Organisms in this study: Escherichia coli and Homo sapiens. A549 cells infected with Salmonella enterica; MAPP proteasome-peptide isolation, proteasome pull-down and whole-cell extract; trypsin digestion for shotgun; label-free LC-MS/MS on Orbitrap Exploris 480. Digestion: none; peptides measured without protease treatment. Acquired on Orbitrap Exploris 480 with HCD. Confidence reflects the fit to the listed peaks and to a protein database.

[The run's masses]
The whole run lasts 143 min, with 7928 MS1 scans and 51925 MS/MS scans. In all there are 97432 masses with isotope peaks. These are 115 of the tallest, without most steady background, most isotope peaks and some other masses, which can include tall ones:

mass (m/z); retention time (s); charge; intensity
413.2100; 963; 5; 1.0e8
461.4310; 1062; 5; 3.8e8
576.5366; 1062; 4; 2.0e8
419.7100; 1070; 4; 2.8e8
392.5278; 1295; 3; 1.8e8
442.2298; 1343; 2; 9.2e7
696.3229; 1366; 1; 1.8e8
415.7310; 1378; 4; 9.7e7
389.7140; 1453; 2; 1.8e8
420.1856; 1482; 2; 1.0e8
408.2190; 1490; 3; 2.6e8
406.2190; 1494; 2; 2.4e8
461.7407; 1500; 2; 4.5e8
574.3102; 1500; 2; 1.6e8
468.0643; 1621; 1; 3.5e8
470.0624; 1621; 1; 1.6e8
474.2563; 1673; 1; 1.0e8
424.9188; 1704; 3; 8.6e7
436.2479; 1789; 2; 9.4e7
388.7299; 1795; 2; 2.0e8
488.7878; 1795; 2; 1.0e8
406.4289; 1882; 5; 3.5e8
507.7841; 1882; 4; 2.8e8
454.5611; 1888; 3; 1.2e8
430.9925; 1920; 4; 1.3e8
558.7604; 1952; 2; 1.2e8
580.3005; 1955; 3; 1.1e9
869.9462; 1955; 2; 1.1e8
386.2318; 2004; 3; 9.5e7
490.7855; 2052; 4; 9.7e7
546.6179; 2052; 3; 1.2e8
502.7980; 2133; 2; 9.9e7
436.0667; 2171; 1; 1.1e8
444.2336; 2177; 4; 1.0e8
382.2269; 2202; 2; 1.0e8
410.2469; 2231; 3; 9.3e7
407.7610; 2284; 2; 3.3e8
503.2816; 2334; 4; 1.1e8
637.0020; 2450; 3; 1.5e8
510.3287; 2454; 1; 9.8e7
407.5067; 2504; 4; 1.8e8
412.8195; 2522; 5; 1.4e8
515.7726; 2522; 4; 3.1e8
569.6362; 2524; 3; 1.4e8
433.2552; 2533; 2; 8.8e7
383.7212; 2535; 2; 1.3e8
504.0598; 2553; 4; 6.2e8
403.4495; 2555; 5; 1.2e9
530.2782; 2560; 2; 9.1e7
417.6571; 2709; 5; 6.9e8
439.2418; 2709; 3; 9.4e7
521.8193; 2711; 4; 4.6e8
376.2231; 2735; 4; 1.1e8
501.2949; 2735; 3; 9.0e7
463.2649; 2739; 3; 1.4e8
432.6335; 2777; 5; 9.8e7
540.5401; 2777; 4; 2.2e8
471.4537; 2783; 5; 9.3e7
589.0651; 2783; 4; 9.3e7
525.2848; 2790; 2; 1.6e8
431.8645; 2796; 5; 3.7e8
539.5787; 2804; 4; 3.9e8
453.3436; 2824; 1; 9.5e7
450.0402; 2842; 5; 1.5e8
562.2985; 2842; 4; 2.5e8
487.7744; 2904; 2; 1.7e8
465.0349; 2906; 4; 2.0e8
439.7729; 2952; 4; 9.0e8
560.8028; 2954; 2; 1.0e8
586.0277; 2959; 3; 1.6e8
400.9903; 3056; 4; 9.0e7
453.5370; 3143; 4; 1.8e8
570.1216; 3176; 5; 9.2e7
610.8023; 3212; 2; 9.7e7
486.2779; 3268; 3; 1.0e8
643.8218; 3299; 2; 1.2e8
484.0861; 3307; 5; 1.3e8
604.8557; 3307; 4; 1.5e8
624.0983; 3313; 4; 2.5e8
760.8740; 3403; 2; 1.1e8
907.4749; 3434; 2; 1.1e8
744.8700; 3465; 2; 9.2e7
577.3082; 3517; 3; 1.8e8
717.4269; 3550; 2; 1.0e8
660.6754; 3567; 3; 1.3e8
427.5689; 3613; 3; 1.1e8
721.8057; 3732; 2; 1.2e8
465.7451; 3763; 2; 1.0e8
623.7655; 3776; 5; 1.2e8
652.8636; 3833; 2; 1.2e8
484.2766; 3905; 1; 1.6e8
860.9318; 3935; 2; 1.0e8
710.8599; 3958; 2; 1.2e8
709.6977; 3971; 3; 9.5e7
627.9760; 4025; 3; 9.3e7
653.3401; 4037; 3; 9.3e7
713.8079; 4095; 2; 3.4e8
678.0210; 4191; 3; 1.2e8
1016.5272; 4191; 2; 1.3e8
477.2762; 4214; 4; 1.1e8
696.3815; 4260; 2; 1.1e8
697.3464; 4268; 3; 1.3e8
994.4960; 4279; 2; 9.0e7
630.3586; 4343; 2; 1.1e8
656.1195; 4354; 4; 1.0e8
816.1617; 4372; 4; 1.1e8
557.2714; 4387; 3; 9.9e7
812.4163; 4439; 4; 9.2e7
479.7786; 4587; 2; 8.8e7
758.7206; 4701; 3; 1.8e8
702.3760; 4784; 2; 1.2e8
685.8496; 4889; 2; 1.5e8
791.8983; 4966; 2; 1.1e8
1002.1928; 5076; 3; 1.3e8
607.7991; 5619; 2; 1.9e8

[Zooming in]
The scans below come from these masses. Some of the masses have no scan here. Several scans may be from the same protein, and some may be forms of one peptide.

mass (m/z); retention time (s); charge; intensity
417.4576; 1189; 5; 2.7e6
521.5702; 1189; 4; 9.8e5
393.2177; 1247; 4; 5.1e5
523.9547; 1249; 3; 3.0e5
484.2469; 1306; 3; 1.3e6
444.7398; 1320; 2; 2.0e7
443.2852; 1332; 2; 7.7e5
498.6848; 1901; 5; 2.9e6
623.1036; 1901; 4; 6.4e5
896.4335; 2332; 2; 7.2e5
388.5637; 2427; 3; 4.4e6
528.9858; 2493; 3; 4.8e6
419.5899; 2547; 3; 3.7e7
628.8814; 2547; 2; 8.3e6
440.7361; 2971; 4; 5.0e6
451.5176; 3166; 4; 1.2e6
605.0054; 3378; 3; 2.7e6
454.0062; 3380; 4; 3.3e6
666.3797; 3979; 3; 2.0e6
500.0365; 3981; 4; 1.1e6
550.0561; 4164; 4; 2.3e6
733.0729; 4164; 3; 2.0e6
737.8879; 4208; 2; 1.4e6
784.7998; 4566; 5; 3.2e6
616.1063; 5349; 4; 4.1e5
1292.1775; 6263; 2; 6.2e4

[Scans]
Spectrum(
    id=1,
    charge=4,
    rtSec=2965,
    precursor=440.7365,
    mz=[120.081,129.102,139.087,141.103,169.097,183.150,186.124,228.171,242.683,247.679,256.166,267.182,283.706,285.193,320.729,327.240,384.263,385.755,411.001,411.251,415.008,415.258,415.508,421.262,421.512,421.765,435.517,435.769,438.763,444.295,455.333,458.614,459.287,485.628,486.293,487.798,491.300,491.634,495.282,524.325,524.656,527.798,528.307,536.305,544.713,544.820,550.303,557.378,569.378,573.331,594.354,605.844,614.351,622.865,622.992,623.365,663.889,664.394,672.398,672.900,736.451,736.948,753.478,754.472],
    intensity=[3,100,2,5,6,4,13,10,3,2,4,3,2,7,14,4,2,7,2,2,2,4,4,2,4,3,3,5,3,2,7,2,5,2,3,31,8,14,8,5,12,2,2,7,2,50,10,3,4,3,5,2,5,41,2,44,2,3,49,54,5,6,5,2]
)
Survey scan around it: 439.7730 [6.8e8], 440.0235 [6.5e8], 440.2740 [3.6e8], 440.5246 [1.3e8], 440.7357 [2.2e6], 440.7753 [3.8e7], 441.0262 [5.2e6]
Matches: no peptide assigned

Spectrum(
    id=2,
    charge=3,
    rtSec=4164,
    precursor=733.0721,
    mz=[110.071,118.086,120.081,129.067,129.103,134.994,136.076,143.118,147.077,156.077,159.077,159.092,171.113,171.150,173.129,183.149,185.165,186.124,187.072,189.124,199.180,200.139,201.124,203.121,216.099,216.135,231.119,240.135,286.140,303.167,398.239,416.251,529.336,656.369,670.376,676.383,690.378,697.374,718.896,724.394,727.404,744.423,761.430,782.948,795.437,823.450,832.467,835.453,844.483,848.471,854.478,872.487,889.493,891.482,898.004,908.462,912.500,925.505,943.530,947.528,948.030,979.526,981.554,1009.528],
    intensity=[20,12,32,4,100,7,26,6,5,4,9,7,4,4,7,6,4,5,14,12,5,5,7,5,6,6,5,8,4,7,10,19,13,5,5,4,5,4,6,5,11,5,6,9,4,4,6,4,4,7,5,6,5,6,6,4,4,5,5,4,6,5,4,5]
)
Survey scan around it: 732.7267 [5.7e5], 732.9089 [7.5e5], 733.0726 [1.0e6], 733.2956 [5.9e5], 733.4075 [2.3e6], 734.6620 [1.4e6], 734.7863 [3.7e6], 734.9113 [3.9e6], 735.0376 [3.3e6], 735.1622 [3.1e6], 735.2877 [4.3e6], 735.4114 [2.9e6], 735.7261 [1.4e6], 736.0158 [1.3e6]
Matches: {"SSKLISQQKAFFAKMVVDAV": "99%"}
From: T-complex protein 1 subunit eta (CCT7, Q99832)
Assigned peaks: 118.086 is y1+; 189.124 is y2+; 761.430 is y7+; 832.467 is y8+; 979.526 is y9+; 727.404 is y13++; 891.482 is y16++; 948.030 is y17++; 303.167 is b3+; 416.251 is b4+; 529.336 is b5+; 744.423 is b7+; 872.487 is b8+; 718.896 is b13++; 782.948 is b14++; 848.471 is b15++; 898.004 is b16++; 947.528 is b17++; 171.113 is y2-H2O+; 286.140 is b3-NH3+; 398.239 is b4-H2O+; 854.478 is b8-H2O+; 889.493 is b16-NH3++; 147.077 is a2+; 120.081 is Imm-F

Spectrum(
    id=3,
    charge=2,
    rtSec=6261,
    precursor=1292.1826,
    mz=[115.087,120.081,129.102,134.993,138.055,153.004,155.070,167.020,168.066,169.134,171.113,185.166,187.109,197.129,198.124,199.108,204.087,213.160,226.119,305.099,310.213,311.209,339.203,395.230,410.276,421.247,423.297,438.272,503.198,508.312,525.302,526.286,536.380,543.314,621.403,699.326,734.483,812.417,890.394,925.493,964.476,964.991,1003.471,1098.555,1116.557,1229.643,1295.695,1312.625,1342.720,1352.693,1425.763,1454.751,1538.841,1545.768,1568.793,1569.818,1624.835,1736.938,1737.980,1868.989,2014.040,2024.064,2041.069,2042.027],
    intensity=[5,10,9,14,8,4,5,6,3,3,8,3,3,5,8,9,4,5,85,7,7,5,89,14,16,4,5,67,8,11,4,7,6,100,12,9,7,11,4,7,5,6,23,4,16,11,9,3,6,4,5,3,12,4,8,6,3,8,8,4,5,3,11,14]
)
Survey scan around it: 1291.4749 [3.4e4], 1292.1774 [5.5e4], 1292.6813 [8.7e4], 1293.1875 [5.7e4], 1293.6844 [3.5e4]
Matches: {"[+42.0106]-MMPTPVILLKEGTDSSQGIPQLVS": "90%"}
From: T-complex protein 1 subunit eta (CCT7, Q99832)
Assigned peaks: 543.314 is y5+; 1545.768 is y15+; 305.099 is b2+; 503.198 is b4+; 699.326 is b6+; 812.417 is b7+; 925.493 is b8+; 1295.695 is b11+; 1568.793 is b14+; 964.476 is b18++; 2041.069 is b19+; 187.109 is y2-H2O+; 525.302 is y5-H2O+; 526.286 is y5-NH3+; 310.213 is int(PVI); 339.203 is int(IPQ); 395.230 is int(PTPV); 423.297 is int(PVIL); 438.272 is int(PQLV); 508.312 is int(PTPVI); 536.380 is int(PVILL)

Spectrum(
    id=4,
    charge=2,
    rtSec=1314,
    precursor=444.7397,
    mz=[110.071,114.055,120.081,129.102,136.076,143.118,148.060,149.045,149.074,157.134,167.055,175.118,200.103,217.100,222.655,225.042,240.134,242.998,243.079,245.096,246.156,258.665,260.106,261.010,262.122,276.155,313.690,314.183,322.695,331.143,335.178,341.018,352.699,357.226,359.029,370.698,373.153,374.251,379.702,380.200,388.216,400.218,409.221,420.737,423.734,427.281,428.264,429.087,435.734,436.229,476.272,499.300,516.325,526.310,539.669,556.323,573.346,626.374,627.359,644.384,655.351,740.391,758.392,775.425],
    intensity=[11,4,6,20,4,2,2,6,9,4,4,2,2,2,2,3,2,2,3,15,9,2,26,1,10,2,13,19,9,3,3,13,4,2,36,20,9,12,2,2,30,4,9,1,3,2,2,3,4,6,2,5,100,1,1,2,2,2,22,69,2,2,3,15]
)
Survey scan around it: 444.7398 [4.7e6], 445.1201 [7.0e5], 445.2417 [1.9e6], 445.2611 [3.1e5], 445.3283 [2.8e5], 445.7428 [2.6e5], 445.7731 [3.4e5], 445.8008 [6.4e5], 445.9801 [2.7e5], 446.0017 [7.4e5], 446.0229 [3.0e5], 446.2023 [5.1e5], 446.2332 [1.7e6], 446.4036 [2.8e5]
Matches: {"[+42.0106]-AMQAAKRA": "99%"}
From: Splicing factor 3B subunit 6 (SF3B6, Q9Y3B4)
Assigned peaks: 246.156 is y2+; 374.251 is y3+; 516.325 is y5+; 258.665 is y5++; 644.384 is y6+; 322.695 is y6++; 775.425 is y7+; 388.216 is y7++; 114.055 is b1+; 245.096 is b2+; 373.153 is b3+; 400.218 is b7++; 357.226 is y3-NH3+; 428.264 is y4-NH3+; 499.300 is y5-NH3+; 627.359 is y6-NH3+; 314.183 is y6-NH3++; 758.392 is y7-NH3+; 379.702 is y7-NH3++; 217.100 is a2+; 435.734 is prec-H2O++; 436.229 is prec-NH3++; 200.103 is int(QA); 260.106 is int(MQ); 331.143 is int(MQA)

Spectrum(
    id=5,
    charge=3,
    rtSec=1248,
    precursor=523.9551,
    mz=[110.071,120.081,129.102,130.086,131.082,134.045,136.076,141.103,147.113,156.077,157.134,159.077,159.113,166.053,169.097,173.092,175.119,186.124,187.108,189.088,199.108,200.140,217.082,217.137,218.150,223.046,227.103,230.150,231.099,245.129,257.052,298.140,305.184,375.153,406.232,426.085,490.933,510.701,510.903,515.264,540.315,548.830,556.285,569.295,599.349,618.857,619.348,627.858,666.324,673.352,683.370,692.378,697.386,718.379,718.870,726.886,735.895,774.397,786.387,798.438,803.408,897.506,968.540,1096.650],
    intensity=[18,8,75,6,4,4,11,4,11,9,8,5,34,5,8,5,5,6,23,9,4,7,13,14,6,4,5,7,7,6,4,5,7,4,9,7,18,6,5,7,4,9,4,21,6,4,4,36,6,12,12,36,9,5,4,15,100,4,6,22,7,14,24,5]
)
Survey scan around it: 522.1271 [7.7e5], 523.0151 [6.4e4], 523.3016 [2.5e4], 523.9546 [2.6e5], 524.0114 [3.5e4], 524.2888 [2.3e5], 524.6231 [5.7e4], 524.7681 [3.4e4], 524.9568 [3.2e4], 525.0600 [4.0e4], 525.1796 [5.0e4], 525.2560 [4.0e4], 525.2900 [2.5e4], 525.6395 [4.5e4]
Matches: {"VSEGTKAVTKYTSAK": "99%"}
From: Histone H2B type 1-J (H2BC11, P06899) (or a close relative)
Assigned peaks: 147.113 is y1+; 218.150 is y2+; 305.184 is y3+; 406.232 is y4+; 569.295 is y5+; 697.386 is y6+; 798.438 is y7+; 897.506 is y8+; 968.540 is y9+; 1096.650 is y10+; 548.830 is y10++; 599.349 is y11++; 627.858 is y12++; 692.378 is y13++; 735.895 is y14++; 490.933 is y14+++; 187.108 is b2+; 673.352 is b7+; 129.102 is y1-H2O+; 130.086 is y1-NH3+; 200.140 is y2-H2O+; 540.315 is y10-NH3++; 618.857 is y12-H2O++; 619.348 is y12-NH3++; 683.370 is y13-H2O++; 726.886 is y14-H2O++; 169.097 is b2-H2O+; 298.140 is b3-H2O+; 159.113 is a2+; 131.082 is int(GT-CO); 159.077 is int(GT); 189.088 is int(TS); 217.082 is int(SE); 230.150 is int(TK); 375.153 is int(SEGT); 136.076 is Imm-Y

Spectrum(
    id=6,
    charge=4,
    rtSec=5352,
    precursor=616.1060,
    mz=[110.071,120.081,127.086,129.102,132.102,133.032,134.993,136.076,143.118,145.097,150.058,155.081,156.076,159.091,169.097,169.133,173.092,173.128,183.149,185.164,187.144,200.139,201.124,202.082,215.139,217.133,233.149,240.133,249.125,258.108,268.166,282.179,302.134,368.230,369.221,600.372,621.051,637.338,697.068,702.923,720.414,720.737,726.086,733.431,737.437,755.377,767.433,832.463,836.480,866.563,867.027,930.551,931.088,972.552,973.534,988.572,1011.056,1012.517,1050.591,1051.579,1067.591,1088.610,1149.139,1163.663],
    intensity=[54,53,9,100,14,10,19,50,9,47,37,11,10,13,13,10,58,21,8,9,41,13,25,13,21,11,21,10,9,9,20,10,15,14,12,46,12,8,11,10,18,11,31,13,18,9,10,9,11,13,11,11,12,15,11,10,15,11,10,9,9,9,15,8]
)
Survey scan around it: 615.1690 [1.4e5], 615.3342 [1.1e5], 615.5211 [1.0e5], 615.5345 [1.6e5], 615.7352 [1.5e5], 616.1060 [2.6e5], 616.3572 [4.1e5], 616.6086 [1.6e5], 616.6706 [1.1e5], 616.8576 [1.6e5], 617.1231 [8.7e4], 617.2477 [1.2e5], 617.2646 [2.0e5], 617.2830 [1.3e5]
Matches: {"ATISNDGATILKLLDVVHPAAKTL": "90%"}
From: T-complex protein 1 subunit eta (CCT7, Q99832)
Assigned peaks: 132.102 is y1+; 233.149 is y2+; 600.372 is y6+; 737.437 is y7+; 369.221 is y7++; 1050.591 is y10+; 1163.663 is y11+; 702.923 is y13++; 930.551 is y18++; 697.068 is y20+++; 1088.610 is y21++; 726.086 is y21+++; 173.092 is b2+; 215.139 is y2-H2O+; 720.414 is y7-NH3+; 155.081 is b2-H2O+; 268.166 is b3-H2O+; 145.097 is a2+; 240.133 is int(PAA); 368.230 is int(PAAK); 110.071 is Imm-H

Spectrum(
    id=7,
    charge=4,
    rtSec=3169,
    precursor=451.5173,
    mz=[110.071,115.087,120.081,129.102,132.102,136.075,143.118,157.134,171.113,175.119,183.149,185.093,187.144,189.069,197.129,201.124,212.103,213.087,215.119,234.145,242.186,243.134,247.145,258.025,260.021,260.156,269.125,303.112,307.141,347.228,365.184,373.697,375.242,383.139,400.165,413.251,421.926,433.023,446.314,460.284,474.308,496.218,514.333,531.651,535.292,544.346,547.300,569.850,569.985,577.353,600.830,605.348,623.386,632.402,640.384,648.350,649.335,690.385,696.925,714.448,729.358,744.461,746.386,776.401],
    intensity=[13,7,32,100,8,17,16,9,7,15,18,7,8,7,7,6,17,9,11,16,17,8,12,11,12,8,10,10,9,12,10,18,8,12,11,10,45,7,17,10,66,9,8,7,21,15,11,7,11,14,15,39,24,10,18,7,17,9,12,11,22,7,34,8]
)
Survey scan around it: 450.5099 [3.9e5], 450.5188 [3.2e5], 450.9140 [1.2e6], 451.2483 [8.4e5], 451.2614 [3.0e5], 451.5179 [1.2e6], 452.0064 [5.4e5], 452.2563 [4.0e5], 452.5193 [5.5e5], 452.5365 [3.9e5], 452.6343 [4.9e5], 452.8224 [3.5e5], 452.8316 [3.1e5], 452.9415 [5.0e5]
Matches: {"AFRTATQLAVNKIKEI": "90%"}
From: T-complex protein 1 subunit eta (CCT7, Q99832)
Assigned peaks: 132.102 is y1+; 744.461 is y6+; 514.333 is y9++; 547.300 is b5+; 648.350 is b6+; 776.401 is b7+; 243.134 is y2-H2O+; 569.850 is y10-NH3++; 120.081 is Imm-F

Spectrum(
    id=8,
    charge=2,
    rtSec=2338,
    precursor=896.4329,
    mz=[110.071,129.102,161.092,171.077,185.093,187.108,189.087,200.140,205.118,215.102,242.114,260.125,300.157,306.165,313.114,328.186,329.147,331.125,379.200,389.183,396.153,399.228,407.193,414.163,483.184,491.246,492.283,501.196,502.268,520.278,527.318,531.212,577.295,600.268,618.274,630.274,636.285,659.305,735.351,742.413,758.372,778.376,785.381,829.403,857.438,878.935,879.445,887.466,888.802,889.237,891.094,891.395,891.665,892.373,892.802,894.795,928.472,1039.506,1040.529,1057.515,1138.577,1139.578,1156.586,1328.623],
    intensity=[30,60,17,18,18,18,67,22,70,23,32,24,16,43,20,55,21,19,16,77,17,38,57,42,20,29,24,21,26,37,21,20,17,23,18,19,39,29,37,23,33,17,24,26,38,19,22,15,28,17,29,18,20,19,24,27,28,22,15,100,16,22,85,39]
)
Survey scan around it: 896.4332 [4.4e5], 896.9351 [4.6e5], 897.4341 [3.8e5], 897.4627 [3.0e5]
Matches: {"VDIAKSQDAEVGDGTTSV": "99%"}
From: T-complex protein 1 subunit eta (CCT7, Q99832)
Assigned peaks: 205.118 is y2+; 306.165 is y3+; 636.285 is y7+; 735.351 is y8+; 215.102 is b2+; 328.186 is b3+; 399.228 is b4+; 527.318 is b5+; 742.413 is b7+; 857.438 is b8+; 928.472 is b9+; 1057.515 is b10+; 1156.586 is b11+; 1328.623 is b13+; 618.274 is y7-H2O+; 1039.506 is b10-H2O+; 1138.577 is b11-H2O+; 785.381 is b16-H2O++; 187.108 is a2+; 242.114 is int(GTT-H2O); 260.125 is int(GTT); 300.157 is int(DIA); 313.114 is int(SQD-H2O); 329.147 is int(VGDG); 331.125 is int(SQD); 1139.578 is b11-H2O+ iso1

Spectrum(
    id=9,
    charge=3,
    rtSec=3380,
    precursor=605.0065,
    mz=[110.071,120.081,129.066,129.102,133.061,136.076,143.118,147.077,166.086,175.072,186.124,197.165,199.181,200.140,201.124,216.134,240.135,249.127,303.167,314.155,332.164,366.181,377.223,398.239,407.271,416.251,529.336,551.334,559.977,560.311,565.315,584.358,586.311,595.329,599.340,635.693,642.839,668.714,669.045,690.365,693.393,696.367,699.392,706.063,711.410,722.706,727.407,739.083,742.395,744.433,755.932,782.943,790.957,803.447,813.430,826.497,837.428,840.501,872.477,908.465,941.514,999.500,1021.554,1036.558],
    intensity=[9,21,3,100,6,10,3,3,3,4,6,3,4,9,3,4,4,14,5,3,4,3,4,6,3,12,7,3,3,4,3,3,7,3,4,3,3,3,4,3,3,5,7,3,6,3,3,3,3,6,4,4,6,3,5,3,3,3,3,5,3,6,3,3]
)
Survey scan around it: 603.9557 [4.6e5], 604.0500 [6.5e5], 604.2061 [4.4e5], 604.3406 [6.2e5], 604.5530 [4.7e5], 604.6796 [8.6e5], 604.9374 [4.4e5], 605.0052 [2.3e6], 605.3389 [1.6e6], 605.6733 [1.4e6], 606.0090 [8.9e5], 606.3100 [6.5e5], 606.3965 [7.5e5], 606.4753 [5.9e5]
Compared with scan 2, this peptide measures about 384.20 Da lighter. Recurring here: scan 2's b3+, b4+, b5+, b7+, b8+ and b14++. Shifted by that mass, divided by the ion's charge: scan 2's y9+ to 595.329 (y5+ here), y16++ to 699.392 (y12++ here), y17++ to 755.932 (y13++ here).
Matches: {"SSKLISQQKAFFAKMV": "99%"}
From: T-complex protein 1 subunit eta (CCT7, Q99832)
Assigned peaks: 249.127 is y2+; 377.223 is y3+; 595.329 is y5+; 742.395 is y6+; 813.430 is y7+; 941.514 is y8+; 642.839 is y11++; 699.392 is y12++; 755.932 is y13++; 175.072 is b2+; 303.167 is b3+; 416.251 is b4+; 529.336 is b5+; 744.433 is b7+; 872.477 is b8+; 782.943 is b14++; 690.365 is y12-H2O++; 398.239 is b4-H2O+; 727.407 is b7-NH3+; 147.077 is a2+; 599.340 is prec-NH3+++; 366.181 is int(AFF); 120.081 is Imm-F

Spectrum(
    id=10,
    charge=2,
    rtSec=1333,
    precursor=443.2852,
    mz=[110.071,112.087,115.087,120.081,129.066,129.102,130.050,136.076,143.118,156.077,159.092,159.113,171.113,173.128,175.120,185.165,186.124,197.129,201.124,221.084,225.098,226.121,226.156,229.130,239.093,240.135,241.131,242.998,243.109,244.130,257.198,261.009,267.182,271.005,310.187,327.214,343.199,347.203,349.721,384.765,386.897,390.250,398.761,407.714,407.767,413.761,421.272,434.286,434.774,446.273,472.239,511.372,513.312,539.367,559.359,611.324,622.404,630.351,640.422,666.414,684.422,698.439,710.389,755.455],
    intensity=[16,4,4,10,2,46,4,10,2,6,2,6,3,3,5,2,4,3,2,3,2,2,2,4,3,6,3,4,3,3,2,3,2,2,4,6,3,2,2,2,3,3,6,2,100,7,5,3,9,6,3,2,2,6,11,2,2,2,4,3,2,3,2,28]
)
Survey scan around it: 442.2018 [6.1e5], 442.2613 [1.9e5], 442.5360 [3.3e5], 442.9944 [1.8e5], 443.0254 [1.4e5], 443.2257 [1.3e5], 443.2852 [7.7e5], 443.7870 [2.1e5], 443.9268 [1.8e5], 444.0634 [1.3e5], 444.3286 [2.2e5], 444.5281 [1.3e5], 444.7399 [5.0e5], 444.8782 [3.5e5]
Matches: no reliable match

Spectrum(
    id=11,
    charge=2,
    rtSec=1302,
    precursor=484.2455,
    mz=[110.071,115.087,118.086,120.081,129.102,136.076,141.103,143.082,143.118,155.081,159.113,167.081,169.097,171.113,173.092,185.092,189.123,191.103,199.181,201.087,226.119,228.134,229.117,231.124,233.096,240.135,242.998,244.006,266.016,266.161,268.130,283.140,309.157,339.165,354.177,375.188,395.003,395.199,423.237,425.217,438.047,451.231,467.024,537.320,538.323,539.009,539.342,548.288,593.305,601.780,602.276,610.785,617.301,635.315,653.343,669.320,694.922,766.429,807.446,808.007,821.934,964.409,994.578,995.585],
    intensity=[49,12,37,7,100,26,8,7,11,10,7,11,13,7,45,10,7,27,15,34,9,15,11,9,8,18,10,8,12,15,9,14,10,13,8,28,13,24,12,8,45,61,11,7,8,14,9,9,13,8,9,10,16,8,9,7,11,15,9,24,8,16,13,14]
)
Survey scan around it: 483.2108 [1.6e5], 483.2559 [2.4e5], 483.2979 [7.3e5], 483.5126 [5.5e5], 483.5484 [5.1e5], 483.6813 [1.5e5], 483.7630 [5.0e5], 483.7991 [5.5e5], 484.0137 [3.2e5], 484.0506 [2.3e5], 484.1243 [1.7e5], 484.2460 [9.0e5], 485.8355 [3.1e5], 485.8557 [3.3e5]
Matches: not identified

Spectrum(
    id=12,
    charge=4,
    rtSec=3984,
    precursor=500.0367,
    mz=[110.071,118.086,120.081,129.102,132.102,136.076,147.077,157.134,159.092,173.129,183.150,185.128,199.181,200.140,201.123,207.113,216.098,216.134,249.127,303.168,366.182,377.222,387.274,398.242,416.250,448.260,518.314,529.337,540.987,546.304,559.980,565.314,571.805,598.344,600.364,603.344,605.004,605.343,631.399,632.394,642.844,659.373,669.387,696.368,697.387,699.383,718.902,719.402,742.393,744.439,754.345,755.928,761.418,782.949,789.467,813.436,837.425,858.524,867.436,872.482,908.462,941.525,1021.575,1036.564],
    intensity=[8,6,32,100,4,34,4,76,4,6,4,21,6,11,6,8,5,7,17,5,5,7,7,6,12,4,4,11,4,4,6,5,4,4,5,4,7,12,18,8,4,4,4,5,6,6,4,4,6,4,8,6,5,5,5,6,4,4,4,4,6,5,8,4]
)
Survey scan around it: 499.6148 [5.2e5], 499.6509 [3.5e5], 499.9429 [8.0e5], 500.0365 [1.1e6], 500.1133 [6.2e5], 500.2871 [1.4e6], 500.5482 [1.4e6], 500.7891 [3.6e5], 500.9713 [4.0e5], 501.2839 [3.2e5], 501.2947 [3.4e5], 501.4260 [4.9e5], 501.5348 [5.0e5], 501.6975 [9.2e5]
Relative to scan 9, the neutral mass is about 184.12 Da heavier. Recurring here: scan 9's y2+, y3+, y6+, y7+, y8+, y11++, y12++ and y13++. Shifted by that mass: scan 9's b4+ to 600.364 (b6+ here).
Matches: {"ALSSKLISQQKAFFAKMV": "99%"}
From: T-complex protein 1 subunit eta (CCT7, Q99832)
Assigned peaks: 118.086 is y1+; 249.127 is y2+; 377.222 is y3+; 448.260 is y4+; 742.393 is y6+; 813.436 is y7+; 941.525 is y8+; 642.844 is y11++; 699.383 is y12++; 755.928 is y13++; 605.004 is y16+++; 185.128 is b2+; 600.364 is b6+; 157.134 is a2+; 303.168 is int(SSK); 366.182 is int(AFF); 416.250 is int(LSSK); 120.081 is Imm-F; 605.343 is y16+++ iso1

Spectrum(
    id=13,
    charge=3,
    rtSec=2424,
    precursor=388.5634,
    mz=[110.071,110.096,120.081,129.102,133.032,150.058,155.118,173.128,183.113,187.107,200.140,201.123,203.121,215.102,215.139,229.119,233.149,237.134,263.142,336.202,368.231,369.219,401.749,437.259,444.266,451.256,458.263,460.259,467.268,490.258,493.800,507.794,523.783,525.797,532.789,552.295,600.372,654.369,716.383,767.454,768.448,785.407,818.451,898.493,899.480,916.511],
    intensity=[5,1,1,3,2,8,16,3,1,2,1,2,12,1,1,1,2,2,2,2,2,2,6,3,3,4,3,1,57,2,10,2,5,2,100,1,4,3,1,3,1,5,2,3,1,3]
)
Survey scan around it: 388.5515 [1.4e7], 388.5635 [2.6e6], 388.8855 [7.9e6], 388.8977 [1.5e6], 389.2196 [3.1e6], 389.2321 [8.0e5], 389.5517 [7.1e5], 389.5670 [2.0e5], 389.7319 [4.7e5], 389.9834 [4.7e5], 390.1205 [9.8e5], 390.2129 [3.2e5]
Relative to scan 6, the neutral mass is about 1297.73 Da lighter. The peaks in common include that scan's y2+, y6+ and y7++.
Matches: {"LDVVHPAAKTL": "90%"}
From: T-complex protein 1 subunit eta (CCT7, Q99832)
Assigned peaks: 233.149 is y2+; 600.372 is y6+; 369.219 is y7++; 525.797 is y10++; 229.119 is b2+; 215.139 is y2-H2O+; 507.794 is b10-H2O++; 201.123 is a2+; 110.071 is Imm-H

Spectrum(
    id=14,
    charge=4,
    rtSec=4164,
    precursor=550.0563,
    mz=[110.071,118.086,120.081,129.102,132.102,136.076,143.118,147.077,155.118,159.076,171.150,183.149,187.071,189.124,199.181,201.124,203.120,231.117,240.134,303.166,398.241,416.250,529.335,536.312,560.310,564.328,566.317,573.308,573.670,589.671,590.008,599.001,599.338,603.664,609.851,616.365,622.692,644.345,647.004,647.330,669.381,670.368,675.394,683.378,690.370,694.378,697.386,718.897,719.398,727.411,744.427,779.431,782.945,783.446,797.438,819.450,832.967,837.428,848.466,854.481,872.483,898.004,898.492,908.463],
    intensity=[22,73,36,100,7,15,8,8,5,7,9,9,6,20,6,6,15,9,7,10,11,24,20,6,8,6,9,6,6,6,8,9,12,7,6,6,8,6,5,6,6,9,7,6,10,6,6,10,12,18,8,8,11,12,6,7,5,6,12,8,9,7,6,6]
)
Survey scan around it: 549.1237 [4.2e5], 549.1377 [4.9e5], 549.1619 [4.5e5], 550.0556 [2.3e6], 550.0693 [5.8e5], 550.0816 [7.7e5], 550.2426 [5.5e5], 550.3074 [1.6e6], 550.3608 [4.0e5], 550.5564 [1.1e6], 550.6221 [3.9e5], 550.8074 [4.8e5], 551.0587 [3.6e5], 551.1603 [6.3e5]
Same neutral mass as scan 2, at another charge and at about the same time. Recurring here: that scan's b7+, b8+, b13++, b14++, b15++, b16++, y1+ and y2+.
Matches: {"SSKLISQQKAFFAKMVVDAV": "99%"}
From: T-complex protein 1 subunit eta (CCT7, Q99832)
Assigned peaks: 118.086 is y1+; 189.124 is y2+; 303.166 is b3+; 416.250 is b4+; 529.335 is b5+; 616.365 is b6+; 744.427 is b7+; 872.483 is b8+; 536.312 is b10++; 609.851 is b11++; 683.378 is b12++; 718.897 is b13++; 782.945 is b14++; 848.466 is b15++; 898.004 is b16++; 599.001 is b16+++; 670.368 is b18+++; 398.241 is b4-H2O+; 599.338 is b6-NH3+; 854.481 is b8-H2O+; 147.077 is a2+; 159.076 is int(DA-CO); 187.071 is int(DA); 201.124 is int(IS); 203.120 is int(MV-CO); 231.117 is int(MV); 120.081 is Imm-F; 719.398 is b13++ iso1; 783.446 is b14++ iso1

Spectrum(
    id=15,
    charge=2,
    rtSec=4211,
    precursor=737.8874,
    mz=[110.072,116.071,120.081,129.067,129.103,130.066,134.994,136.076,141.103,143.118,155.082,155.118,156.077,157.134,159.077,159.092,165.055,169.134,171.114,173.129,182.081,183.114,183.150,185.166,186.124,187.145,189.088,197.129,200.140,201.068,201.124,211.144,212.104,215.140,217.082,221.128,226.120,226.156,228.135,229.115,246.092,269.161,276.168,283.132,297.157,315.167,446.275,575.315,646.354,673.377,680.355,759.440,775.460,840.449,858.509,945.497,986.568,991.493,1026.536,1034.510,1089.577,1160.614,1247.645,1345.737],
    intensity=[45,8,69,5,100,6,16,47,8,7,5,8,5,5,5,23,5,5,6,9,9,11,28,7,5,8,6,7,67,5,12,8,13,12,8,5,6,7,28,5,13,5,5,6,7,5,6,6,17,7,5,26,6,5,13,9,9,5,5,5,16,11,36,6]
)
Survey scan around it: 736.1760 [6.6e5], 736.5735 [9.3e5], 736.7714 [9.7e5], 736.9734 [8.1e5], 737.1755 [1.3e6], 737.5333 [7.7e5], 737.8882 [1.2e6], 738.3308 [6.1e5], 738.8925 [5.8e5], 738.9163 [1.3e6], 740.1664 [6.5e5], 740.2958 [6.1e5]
Matches: {"NISACQVIAEAVRT": "99%"}
From: T-complex protein 1 subunit eta (CCT7, Q99832)
Assigned peaks: 276.168 is y2+; 446.275 is y4+; 575.315 is y5+; 646.354 is y6+; 759.440 is y7+; 858.509 is y8+; 986.568 is y9+; 1089.577 is y10+; 1160.614 is y11+; 1247.645 is y12+; 228.135 is b2+; 315.167 is b3+; 297.157 is b3-H2O+; 200.140 is a2+

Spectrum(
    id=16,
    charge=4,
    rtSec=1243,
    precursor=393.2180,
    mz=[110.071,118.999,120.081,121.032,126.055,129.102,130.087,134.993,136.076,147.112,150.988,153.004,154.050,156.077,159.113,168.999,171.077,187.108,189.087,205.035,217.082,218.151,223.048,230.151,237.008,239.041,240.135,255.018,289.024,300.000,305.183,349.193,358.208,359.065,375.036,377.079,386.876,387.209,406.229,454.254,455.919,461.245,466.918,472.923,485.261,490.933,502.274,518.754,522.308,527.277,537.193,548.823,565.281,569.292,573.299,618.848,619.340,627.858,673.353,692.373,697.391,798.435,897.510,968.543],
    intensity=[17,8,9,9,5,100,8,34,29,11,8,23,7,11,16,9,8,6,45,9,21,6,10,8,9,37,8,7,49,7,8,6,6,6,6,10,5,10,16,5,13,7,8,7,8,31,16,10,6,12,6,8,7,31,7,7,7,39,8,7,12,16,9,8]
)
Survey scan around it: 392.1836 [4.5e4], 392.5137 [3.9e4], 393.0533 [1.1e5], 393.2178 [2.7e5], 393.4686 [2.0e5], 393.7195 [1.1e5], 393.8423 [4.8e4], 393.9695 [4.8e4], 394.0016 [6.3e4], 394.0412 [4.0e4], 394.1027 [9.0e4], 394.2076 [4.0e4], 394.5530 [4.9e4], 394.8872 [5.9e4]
The same neutral mass as scan 5, at another charge and at about the same time. The peaks in common include scan 5's y6+, y7+, y8+, y9+, y10++, y12++, y13++ and y14+++.
Matches: {"VSEGTKAVTKYTSAK": "99%"}
From: Histone H2B type 1-J (H2BC11, P06899) (or a close relative)
Assigned peaks: 147.112 is y1+; 218.151 is y2+; 305.183 is y3+; 406.229 is y4+; 569.292 is y5+; 697.391 is y6+; 349.193 is y6++; 798.435 is y7+; 897.510 is y8+; 968.543 is y9+; 548.823 is y10++; 627.858 is y12++; 692.373 is y13++; 490.933 is y14+++; 187.108 is b2+; 673.353 is b7+; 129.102 is y1-H2O+; 130.087 is y1-NH3+; 618.848 is y12-H2O++; 619.340 is y12-NH3++; 159.113 is a2+; 358.208 is int(GTKA); 136.076 is Imm-Y

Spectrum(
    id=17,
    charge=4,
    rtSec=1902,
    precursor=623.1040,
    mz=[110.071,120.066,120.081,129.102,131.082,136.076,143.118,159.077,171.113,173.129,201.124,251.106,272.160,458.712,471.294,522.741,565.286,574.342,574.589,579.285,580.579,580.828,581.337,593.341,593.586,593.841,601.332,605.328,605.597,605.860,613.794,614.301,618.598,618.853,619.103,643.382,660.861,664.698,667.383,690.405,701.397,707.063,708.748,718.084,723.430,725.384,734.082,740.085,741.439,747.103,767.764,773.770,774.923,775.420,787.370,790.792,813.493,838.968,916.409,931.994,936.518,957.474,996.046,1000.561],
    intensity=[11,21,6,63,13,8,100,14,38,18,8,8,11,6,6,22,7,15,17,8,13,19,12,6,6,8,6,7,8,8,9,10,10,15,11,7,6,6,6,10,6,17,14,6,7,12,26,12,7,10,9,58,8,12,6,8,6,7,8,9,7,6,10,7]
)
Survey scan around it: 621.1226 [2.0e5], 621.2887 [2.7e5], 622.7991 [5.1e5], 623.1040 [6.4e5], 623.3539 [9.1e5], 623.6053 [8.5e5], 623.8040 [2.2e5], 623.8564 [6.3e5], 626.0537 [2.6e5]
Matches: {"AVTVKKADKVEQRKLLEKCAMT": "99%"}
From: T-complex protein 1 subunit eta (CCT7, Q99832)
Assigned peaks: 120.066 is y1+; 251.106 is y2+; 660.861 is y11++; 725.384 is y12++; 774.923 is y13++; 838.968 is y14++; 931.994 is y16++; 996.046 is y17++; 707.063 is y18+++; 740.085 is y19+++; 773.770 is y20+++; 580.579 is y20++++; 171.113 is b2+; 272.160 is b3+; 813.493 is b8+; 471.294 is b9++; 723.430 is b19+++; 747.103 is b20+++; 790.792 is b21+++; 143.118 is a2+; 618.598 is prec-H2O++++; 618.853 is prec-NH3++++; 173.129 is int(VT-CO); 201.124 is int(VT); 580.828 is y20++++ iso1; 619.103 is prec-NH3++++ iso1; 775.420 is y13++ iso1

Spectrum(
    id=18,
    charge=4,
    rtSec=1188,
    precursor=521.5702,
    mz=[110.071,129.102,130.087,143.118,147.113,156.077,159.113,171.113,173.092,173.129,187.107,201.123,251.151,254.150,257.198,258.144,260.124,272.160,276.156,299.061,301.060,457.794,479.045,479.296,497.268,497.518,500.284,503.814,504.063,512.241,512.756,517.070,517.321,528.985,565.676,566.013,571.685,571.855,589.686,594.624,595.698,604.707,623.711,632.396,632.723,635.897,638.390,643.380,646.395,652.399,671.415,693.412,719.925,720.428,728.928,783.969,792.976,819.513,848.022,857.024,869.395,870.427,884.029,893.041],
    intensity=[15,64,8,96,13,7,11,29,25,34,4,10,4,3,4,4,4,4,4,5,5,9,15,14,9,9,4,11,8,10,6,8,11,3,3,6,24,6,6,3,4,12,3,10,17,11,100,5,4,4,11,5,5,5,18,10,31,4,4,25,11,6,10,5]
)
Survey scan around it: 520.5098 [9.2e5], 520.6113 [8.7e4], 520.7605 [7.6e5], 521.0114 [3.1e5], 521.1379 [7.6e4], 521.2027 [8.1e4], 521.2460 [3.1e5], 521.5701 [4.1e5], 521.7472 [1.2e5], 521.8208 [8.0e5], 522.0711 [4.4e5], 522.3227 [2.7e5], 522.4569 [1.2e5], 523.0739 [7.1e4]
Against scan 17, the neutral mass is about 406.14 Da lighter. Recurring here: that scan's b2+ and b3+. Moved by the same mass, divided by the ion's charge: scan 17's y11++ to 457.794 (y7++ here), y14++ to 635.897 (y10++ here), y16++ to 728.928 (y12++ here), y17++ to 792.976 (y13++ here), y18+++ to 571.685 (y14+++ here).
Matches: {"AVTVKKADKVEQRKLLEK": "99%"}
From: T-complex protein 1 subunit eta (CCT7, Q99832)
Assigned peaks: 147.113 is y1+; 276.156 is y2+; 457.794 is y7++; 635.897 is y10++; 693.412 is y11++; 728.928 is y12++; 792.976 is y13++; 528.985 is y13+++; 857.024 is y14++; 571.685 is y14+++; 604.707 is y15+++; 638.390 is y16+++; 479.045 is y16++++; 671.415 is y17+++; 503.814 is y17++++; 171.113 is b2+; 272.160 is b3+; 848.022 is b15++; 565.676 is b15+++; 646.395 is b17+++; 129.102 is y1-H2O+; 130.087 is y1-NH3+; 258.144 is y2-H2O+; 719.925 is y12-H2O++; 783.969 is y13-H2O++; 254.150 is b3-H2O+; 143.118 is a2+; 517.070 is prec-H2O++++; 173.129 is int(VT-CO); 201.123 is int(VT); 257.198 is int(KK); 479.296 is y16++++ iso1; 504.063 is y17++++ iso1; 517.321 is prec-H2O++++ iso1; 566.013 is b15+++ iso1; 720.428 is y12-H2O++ iso1

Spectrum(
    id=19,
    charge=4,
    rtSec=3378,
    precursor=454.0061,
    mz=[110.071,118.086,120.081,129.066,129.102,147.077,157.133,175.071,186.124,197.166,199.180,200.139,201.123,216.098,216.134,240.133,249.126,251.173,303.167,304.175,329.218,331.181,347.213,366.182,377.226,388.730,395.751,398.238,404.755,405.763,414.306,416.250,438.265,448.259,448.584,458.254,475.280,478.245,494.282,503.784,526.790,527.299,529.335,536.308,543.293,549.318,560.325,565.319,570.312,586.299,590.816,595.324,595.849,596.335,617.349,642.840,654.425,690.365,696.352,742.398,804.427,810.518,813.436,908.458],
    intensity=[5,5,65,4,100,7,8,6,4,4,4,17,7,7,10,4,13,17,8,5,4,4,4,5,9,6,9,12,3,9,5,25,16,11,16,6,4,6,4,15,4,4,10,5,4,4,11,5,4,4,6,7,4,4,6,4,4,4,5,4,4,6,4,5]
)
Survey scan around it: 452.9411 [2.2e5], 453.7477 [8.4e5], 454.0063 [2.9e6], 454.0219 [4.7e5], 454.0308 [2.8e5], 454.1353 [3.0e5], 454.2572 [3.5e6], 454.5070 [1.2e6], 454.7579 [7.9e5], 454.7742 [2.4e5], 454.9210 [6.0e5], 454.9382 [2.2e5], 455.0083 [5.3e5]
The same neutral mass as scan 9, at another charge and at about the same time. The peaks in common include scan 9's b4+, b5+, y2+, y3+, y5+, y6+, y7+ and y11++.
Matches: {"SSKLISQQKAFFAKMV": "99%"}
From: T-complex protein 1 subunit eta (CCT7, Q99832)
Assigned peaks: 118.086 is y1+; 249.126 is y2+; 377.226 is y3+; 448.259 is y4+; 595.324 is y5+; 742.398 is y6+; 813.436 is y7+; 642.840 is y11++; 175.071 is b2+; 303.167 is b3+; 416.250 is b4+; 529.335 is b5+; 536.308 is b10++; 526.790 is y9-NH3++; 590.816 is y10-NH3++; 398.238 is b4-H2O+; 527.299 is b10-H2O++; 147.077 is a2+; 329.218 is int(SKL); 331.181 is int(AKM); 366.182 is int(AFF); 478.245 is int(FAKM); 120.081 is Imm-F

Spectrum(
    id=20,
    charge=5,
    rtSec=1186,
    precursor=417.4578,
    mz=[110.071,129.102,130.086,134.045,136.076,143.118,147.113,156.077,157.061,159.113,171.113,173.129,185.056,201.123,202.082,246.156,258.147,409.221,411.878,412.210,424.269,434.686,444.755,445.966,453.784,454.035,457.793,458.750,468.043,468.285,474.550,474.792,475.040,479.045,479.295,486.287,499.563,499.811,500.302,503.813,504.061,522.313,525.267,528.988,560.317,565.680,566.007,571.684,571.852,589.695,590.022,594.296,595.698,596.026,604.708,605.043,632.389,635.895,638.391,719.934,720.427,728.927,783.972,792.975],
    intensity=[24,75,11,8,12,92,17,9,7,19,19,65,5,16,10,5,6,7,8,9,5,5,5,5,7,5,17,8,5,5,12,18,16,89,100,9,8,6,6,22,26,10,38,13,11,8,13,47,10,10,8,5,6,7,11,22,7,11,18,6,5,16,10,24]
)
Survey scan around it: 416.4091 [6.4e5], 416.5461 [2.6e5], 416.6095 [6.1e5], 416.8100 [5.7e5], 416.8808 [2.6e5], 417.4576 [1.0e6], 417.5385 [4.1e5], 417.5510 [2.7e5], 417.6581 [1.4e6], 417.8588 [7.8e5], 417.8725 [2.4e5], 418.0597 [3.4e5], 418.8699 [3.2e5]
Same neutral mass as scan 18, at another charge and at about the same time. Recurring here: scan 18's y7++, y10++, y12++, y13++, y13+++, y14+++, y15+++ and y16+++.
Matches: {"AVTVKKADKVEQRKLLEK": "99%"}
From: T-complex protein 1 subunit eta (CCT7, Q99832)
Assigned peaks: 147.113 is y1+; 457.793 is y7++; 522.313 is y8++; 571.852 is y9++; 635.895 is y10++; 424.269 is y10+++; 728.927 is y12++; 486.287 is y12+++; 792.975 is y13++; 528.988 is y13+++; 571.684 is y14+++; 604.708 is y15+++; 638.391 is y16+++; 171.113 is b2+; 565.680 is b15+++; 129.102 is y1-H2O+; 130.086 is y1-NH3+; 258.147 is y2-H2O+; 783.972 is y13-H2O++; 143.118 is a2+; 605.043 is y15+++ iso1

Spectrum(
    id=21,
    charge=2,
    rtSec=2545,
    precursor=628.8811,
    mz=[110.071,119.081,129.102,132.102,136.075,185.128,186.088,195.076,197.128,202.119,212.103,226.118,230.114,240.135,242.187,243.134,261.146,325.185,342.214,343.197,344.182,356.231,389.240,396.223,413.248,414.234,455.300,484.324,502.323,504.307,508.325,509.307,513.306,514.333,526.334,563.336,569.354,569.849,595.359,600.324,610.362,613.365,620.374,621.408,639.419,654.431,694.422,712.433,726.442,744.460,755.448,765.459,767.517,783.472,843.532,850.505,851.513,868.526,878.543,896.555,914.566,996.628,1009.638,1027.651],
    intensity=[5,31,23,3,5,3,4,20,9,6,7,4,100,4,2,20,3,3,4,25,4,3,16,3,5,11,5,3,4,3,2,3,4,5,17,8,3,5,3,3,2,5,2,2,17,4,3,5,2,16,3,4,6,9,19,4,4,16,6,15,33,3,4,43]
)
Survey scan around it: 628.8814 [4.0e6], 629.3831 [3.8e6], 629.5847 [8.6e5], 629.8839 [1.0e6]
Relative to scan 7, the neutral mass is about 546.29 Da lighter. Shared peaks include that scan's y1+, y6+ and y9++. Moved by the same mass: that scan's b7+ to 230.114 (b2+ here).
Matches: {"TQLAVNKIKEI": "99%"}
From: T-complex protein 1 subunit eta (CCT7, Q99832)
Assigned peaks: 132.102 is y1+; 261.146 is y2+; 389.240 is y3+; 502.323 is y4+; 744.460 is y6+; 843.532 is y7+; 914.566 is y8+; 1027.651 is y9+; 514.333 is y9++; 230.114 is b2+; 343.197 is b3+; 414.234 is b4+; 513.306 is b5+; 755.448 is b7+; 868.526 is b8+; 996.628 is b9+; 563.336 is b10++; 243.134 is y2-H2O+; 896.555 is y8-H2O+; 1009.638 is y9-H2O+; 569.354 is y10-H2O++; 569.849 is y10-NH3++; 212.103 is b2-H2O+; 325.185 is b3-H2O+; 396.223 is b4-H2O+; 202.119 is a2+; 620.374 is prec-NH3++; 185.128 is int(LA); 242.187 is int(KI); 342.214 is int(VNK); 356.231 is int(NKI); 413.248 is int(AVNK); 455.300 is int(VNKI); 484.324 is int(NKIK)

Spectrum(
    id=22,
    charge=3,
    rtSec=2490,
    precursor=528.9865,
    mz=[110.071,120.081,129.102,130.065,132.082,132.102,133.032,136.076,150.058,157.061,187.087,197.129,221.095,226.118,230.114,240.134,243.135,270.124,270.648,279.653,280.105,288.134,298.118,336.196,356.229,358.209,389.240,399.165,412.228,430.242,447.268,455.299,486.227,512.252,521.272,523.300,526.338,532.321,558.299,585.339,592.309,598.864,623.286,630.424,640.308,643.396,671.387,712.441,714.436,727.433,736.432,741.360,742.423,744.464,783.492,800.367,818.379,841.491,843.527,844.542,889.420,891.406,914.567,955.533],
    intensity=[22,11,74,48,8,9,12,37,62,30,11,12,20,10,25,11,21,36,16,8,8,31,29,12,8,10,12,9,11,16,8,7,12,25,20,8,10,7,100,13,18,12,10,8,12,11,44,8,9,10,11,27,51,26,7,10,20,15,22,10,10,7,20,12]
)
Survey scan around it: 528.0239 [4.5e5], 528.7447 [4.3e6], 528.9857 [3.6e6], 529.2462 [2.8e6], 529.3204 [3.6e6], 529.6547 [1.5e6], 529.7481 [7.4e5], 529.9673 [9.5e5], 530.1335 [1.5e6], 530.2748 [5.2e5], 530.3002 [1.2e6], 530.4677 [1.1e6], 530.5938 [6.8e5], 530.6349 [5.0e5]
Against scan 7, this peptide measures about 218.10 Da lighter. Shared peaks include scan 7's y1+ and y6+. Moved by the same mass: scan 7's b6+ to 430.242 (b4+ here), b7+ to 558.299 (b5+ here).
Matches: {"RTATQLAVNKIKEI": "99%"}
From: T-complex protein 1 subunit eta (CCT7, Q99832)
Assigned peaks: 132.102 is y1+; 389.240 is y3+; 630.424 is y5+; 744.464 is y6+; 843.527 is y7+; 914.567 is y8+; 430.242 is b4+; 558.299 is b5+; 279.653 is b5++; 671.387 is b6+; 336.196 is b6++; 742.423 is b7+; 841.491 is b8+; 955.533 is b9+; 598.864 is b11++; 727.433 is b13++; 243.135 is y2-H2O+; 412.228 is b4-H2O+; 270.648 is b5-H2O++; 356.229 is int(NKI); 455.299 is int(VNKI)

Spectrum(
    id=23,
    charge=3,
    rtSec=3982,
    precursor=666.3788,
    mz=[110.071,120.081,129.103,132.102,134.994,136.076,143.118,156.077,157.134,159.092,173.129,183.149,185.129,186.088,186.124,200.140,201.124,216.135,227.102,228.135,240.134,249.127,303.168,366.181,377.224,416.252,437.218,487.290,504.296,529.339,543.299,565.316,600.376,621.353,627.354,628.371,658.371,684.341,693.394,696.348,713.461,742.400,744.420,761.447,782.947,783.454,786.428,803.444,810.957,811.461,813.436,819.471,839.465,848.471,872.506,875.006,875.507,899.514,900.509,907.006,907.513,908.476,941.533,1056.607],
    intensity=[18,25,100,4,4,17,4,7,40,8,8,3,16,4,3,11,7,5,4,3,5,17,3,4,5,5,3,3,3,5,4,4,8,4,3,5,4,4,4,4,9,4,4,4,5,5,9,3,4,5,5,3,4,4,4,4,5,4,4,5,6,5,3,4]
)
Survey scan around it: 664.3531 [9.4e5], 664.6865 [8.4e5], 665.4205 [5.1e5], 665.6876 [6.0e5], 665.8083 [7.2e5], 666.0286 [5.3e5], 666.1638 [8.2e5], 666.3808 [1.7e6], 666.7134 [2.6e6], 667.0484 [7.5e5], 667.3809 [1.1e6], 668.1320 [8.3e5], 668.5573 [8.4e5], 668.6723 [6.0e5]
The same neutral mass as scan 12, in a different charge state and at about the same time. Recurring here: scan 12's b2+, b6+, y2+, y3+, y6+, y7+ and y8+.
Matches: {"ALSSKLISQQKAFFAKMV": "99%"}
From: T-complex protein 1 subunit eta (CCT7, Q99832)
Assigned peaks: 249.127 is y2+; 377.224 is y3+; 742.400 is y6+; 813.436 is y7+; 941.533 is y8+; 907.006 is y16++; 185.129 is b2+; 487.290 is b5+; 600.376 is b6+; 713.461 is b7+; 1056.607 is b10+; 628.371 is b12++; 810.957 is b15++; 875.006 is b16++; 811.461 is y14-NH3++; 783.454 is b8-NH3+; 693.394 is b13-NH3++; 157.134 is a2+; 303.168 is int(SSK); 366.181 is int(AFF); 416.252 is int(LSSK); 437.218 is int(AFFA); 120.081 is Imm-F; 875.507 is b16++ iso1; 907.513 is y16++ iso1

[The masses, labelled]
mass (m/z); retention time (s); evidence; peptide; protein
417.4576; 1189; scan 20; AVTVKKADKVEQRKLLEK; CCT7
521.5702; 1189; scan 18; AVTVKKADKVEQRKLLEK; CCT7
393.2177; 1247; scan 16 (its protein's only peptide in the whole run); VSEGTKAVTKYTSAK; H2BC11 (or a close relative) (rests on one peptide)
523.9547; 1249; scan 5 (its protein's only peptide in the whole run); VSEGTKAVTKYTSAK; H2BC11 (or a close relative) (rests on one peptide)
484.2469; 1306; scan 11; unknown; -
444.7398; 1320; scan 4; [+42.0106]-AMQAAKRA; SF3B6
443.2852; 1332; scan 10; unknown; -
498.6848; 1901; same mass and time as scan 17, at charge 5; AVTVKKADKVEQRKLLEKCAMT; CCT7
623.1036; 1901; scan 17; AVTVKKADKVEQRKLLEKCAMT; CCT7
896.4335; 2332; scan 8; VDIAKSQDAEVGDGTTSV; CCT7
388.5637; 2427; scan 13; LDVVHPAAKTL; CCT7
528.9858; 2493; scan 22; RTATQLAVNKIKEI; CCT7
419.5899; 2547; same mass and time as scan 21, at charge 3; TQLAVNKIKEI; CCT7
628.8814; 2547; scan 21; TQLAVNKIKEI; CCT7
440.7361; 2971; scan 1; unknown; -
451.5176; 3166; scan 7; AFRTATQLAVNKIKEI; CCT7
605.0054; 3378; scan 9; SSKLISQQKAFFAKMV; CCT7
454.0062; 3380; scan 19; SSKLISQQKAFFAKMV; CCT7
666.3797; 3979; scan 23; ALSSKLISQQKAFFAKMV; CCT7
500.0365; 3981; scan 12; ALSSKLISQQKAFFAKMV; CCT7
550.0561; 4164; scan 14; SSKLISQQKAFFAKMVVDAV; CCT7
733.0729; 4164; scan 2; SSKLISQQKAFFAKMVVDAV; CCT7
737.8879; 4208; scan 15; NISACQVIAEAVRT; CCT7
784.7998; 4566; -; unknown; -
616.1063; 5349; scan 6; ATISNDGATILKLLDVVHPAAKTL; CCT7
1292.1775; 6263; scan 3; [+42.0106]-MMPTPVILLKEGTDSSQGIPQLVS; CCT7

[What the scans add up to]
- Scans 2, 3, 6, 7, 8, 9, 12, 13, 14, 15, 17, 18, 19, 20, 21, 22 and 23: 13 peptides of T-complex protein 1 subunit eta (CCT7, Q99832). These scans cover residues 1-38, 56-97 and 124-183 of its 543 residues.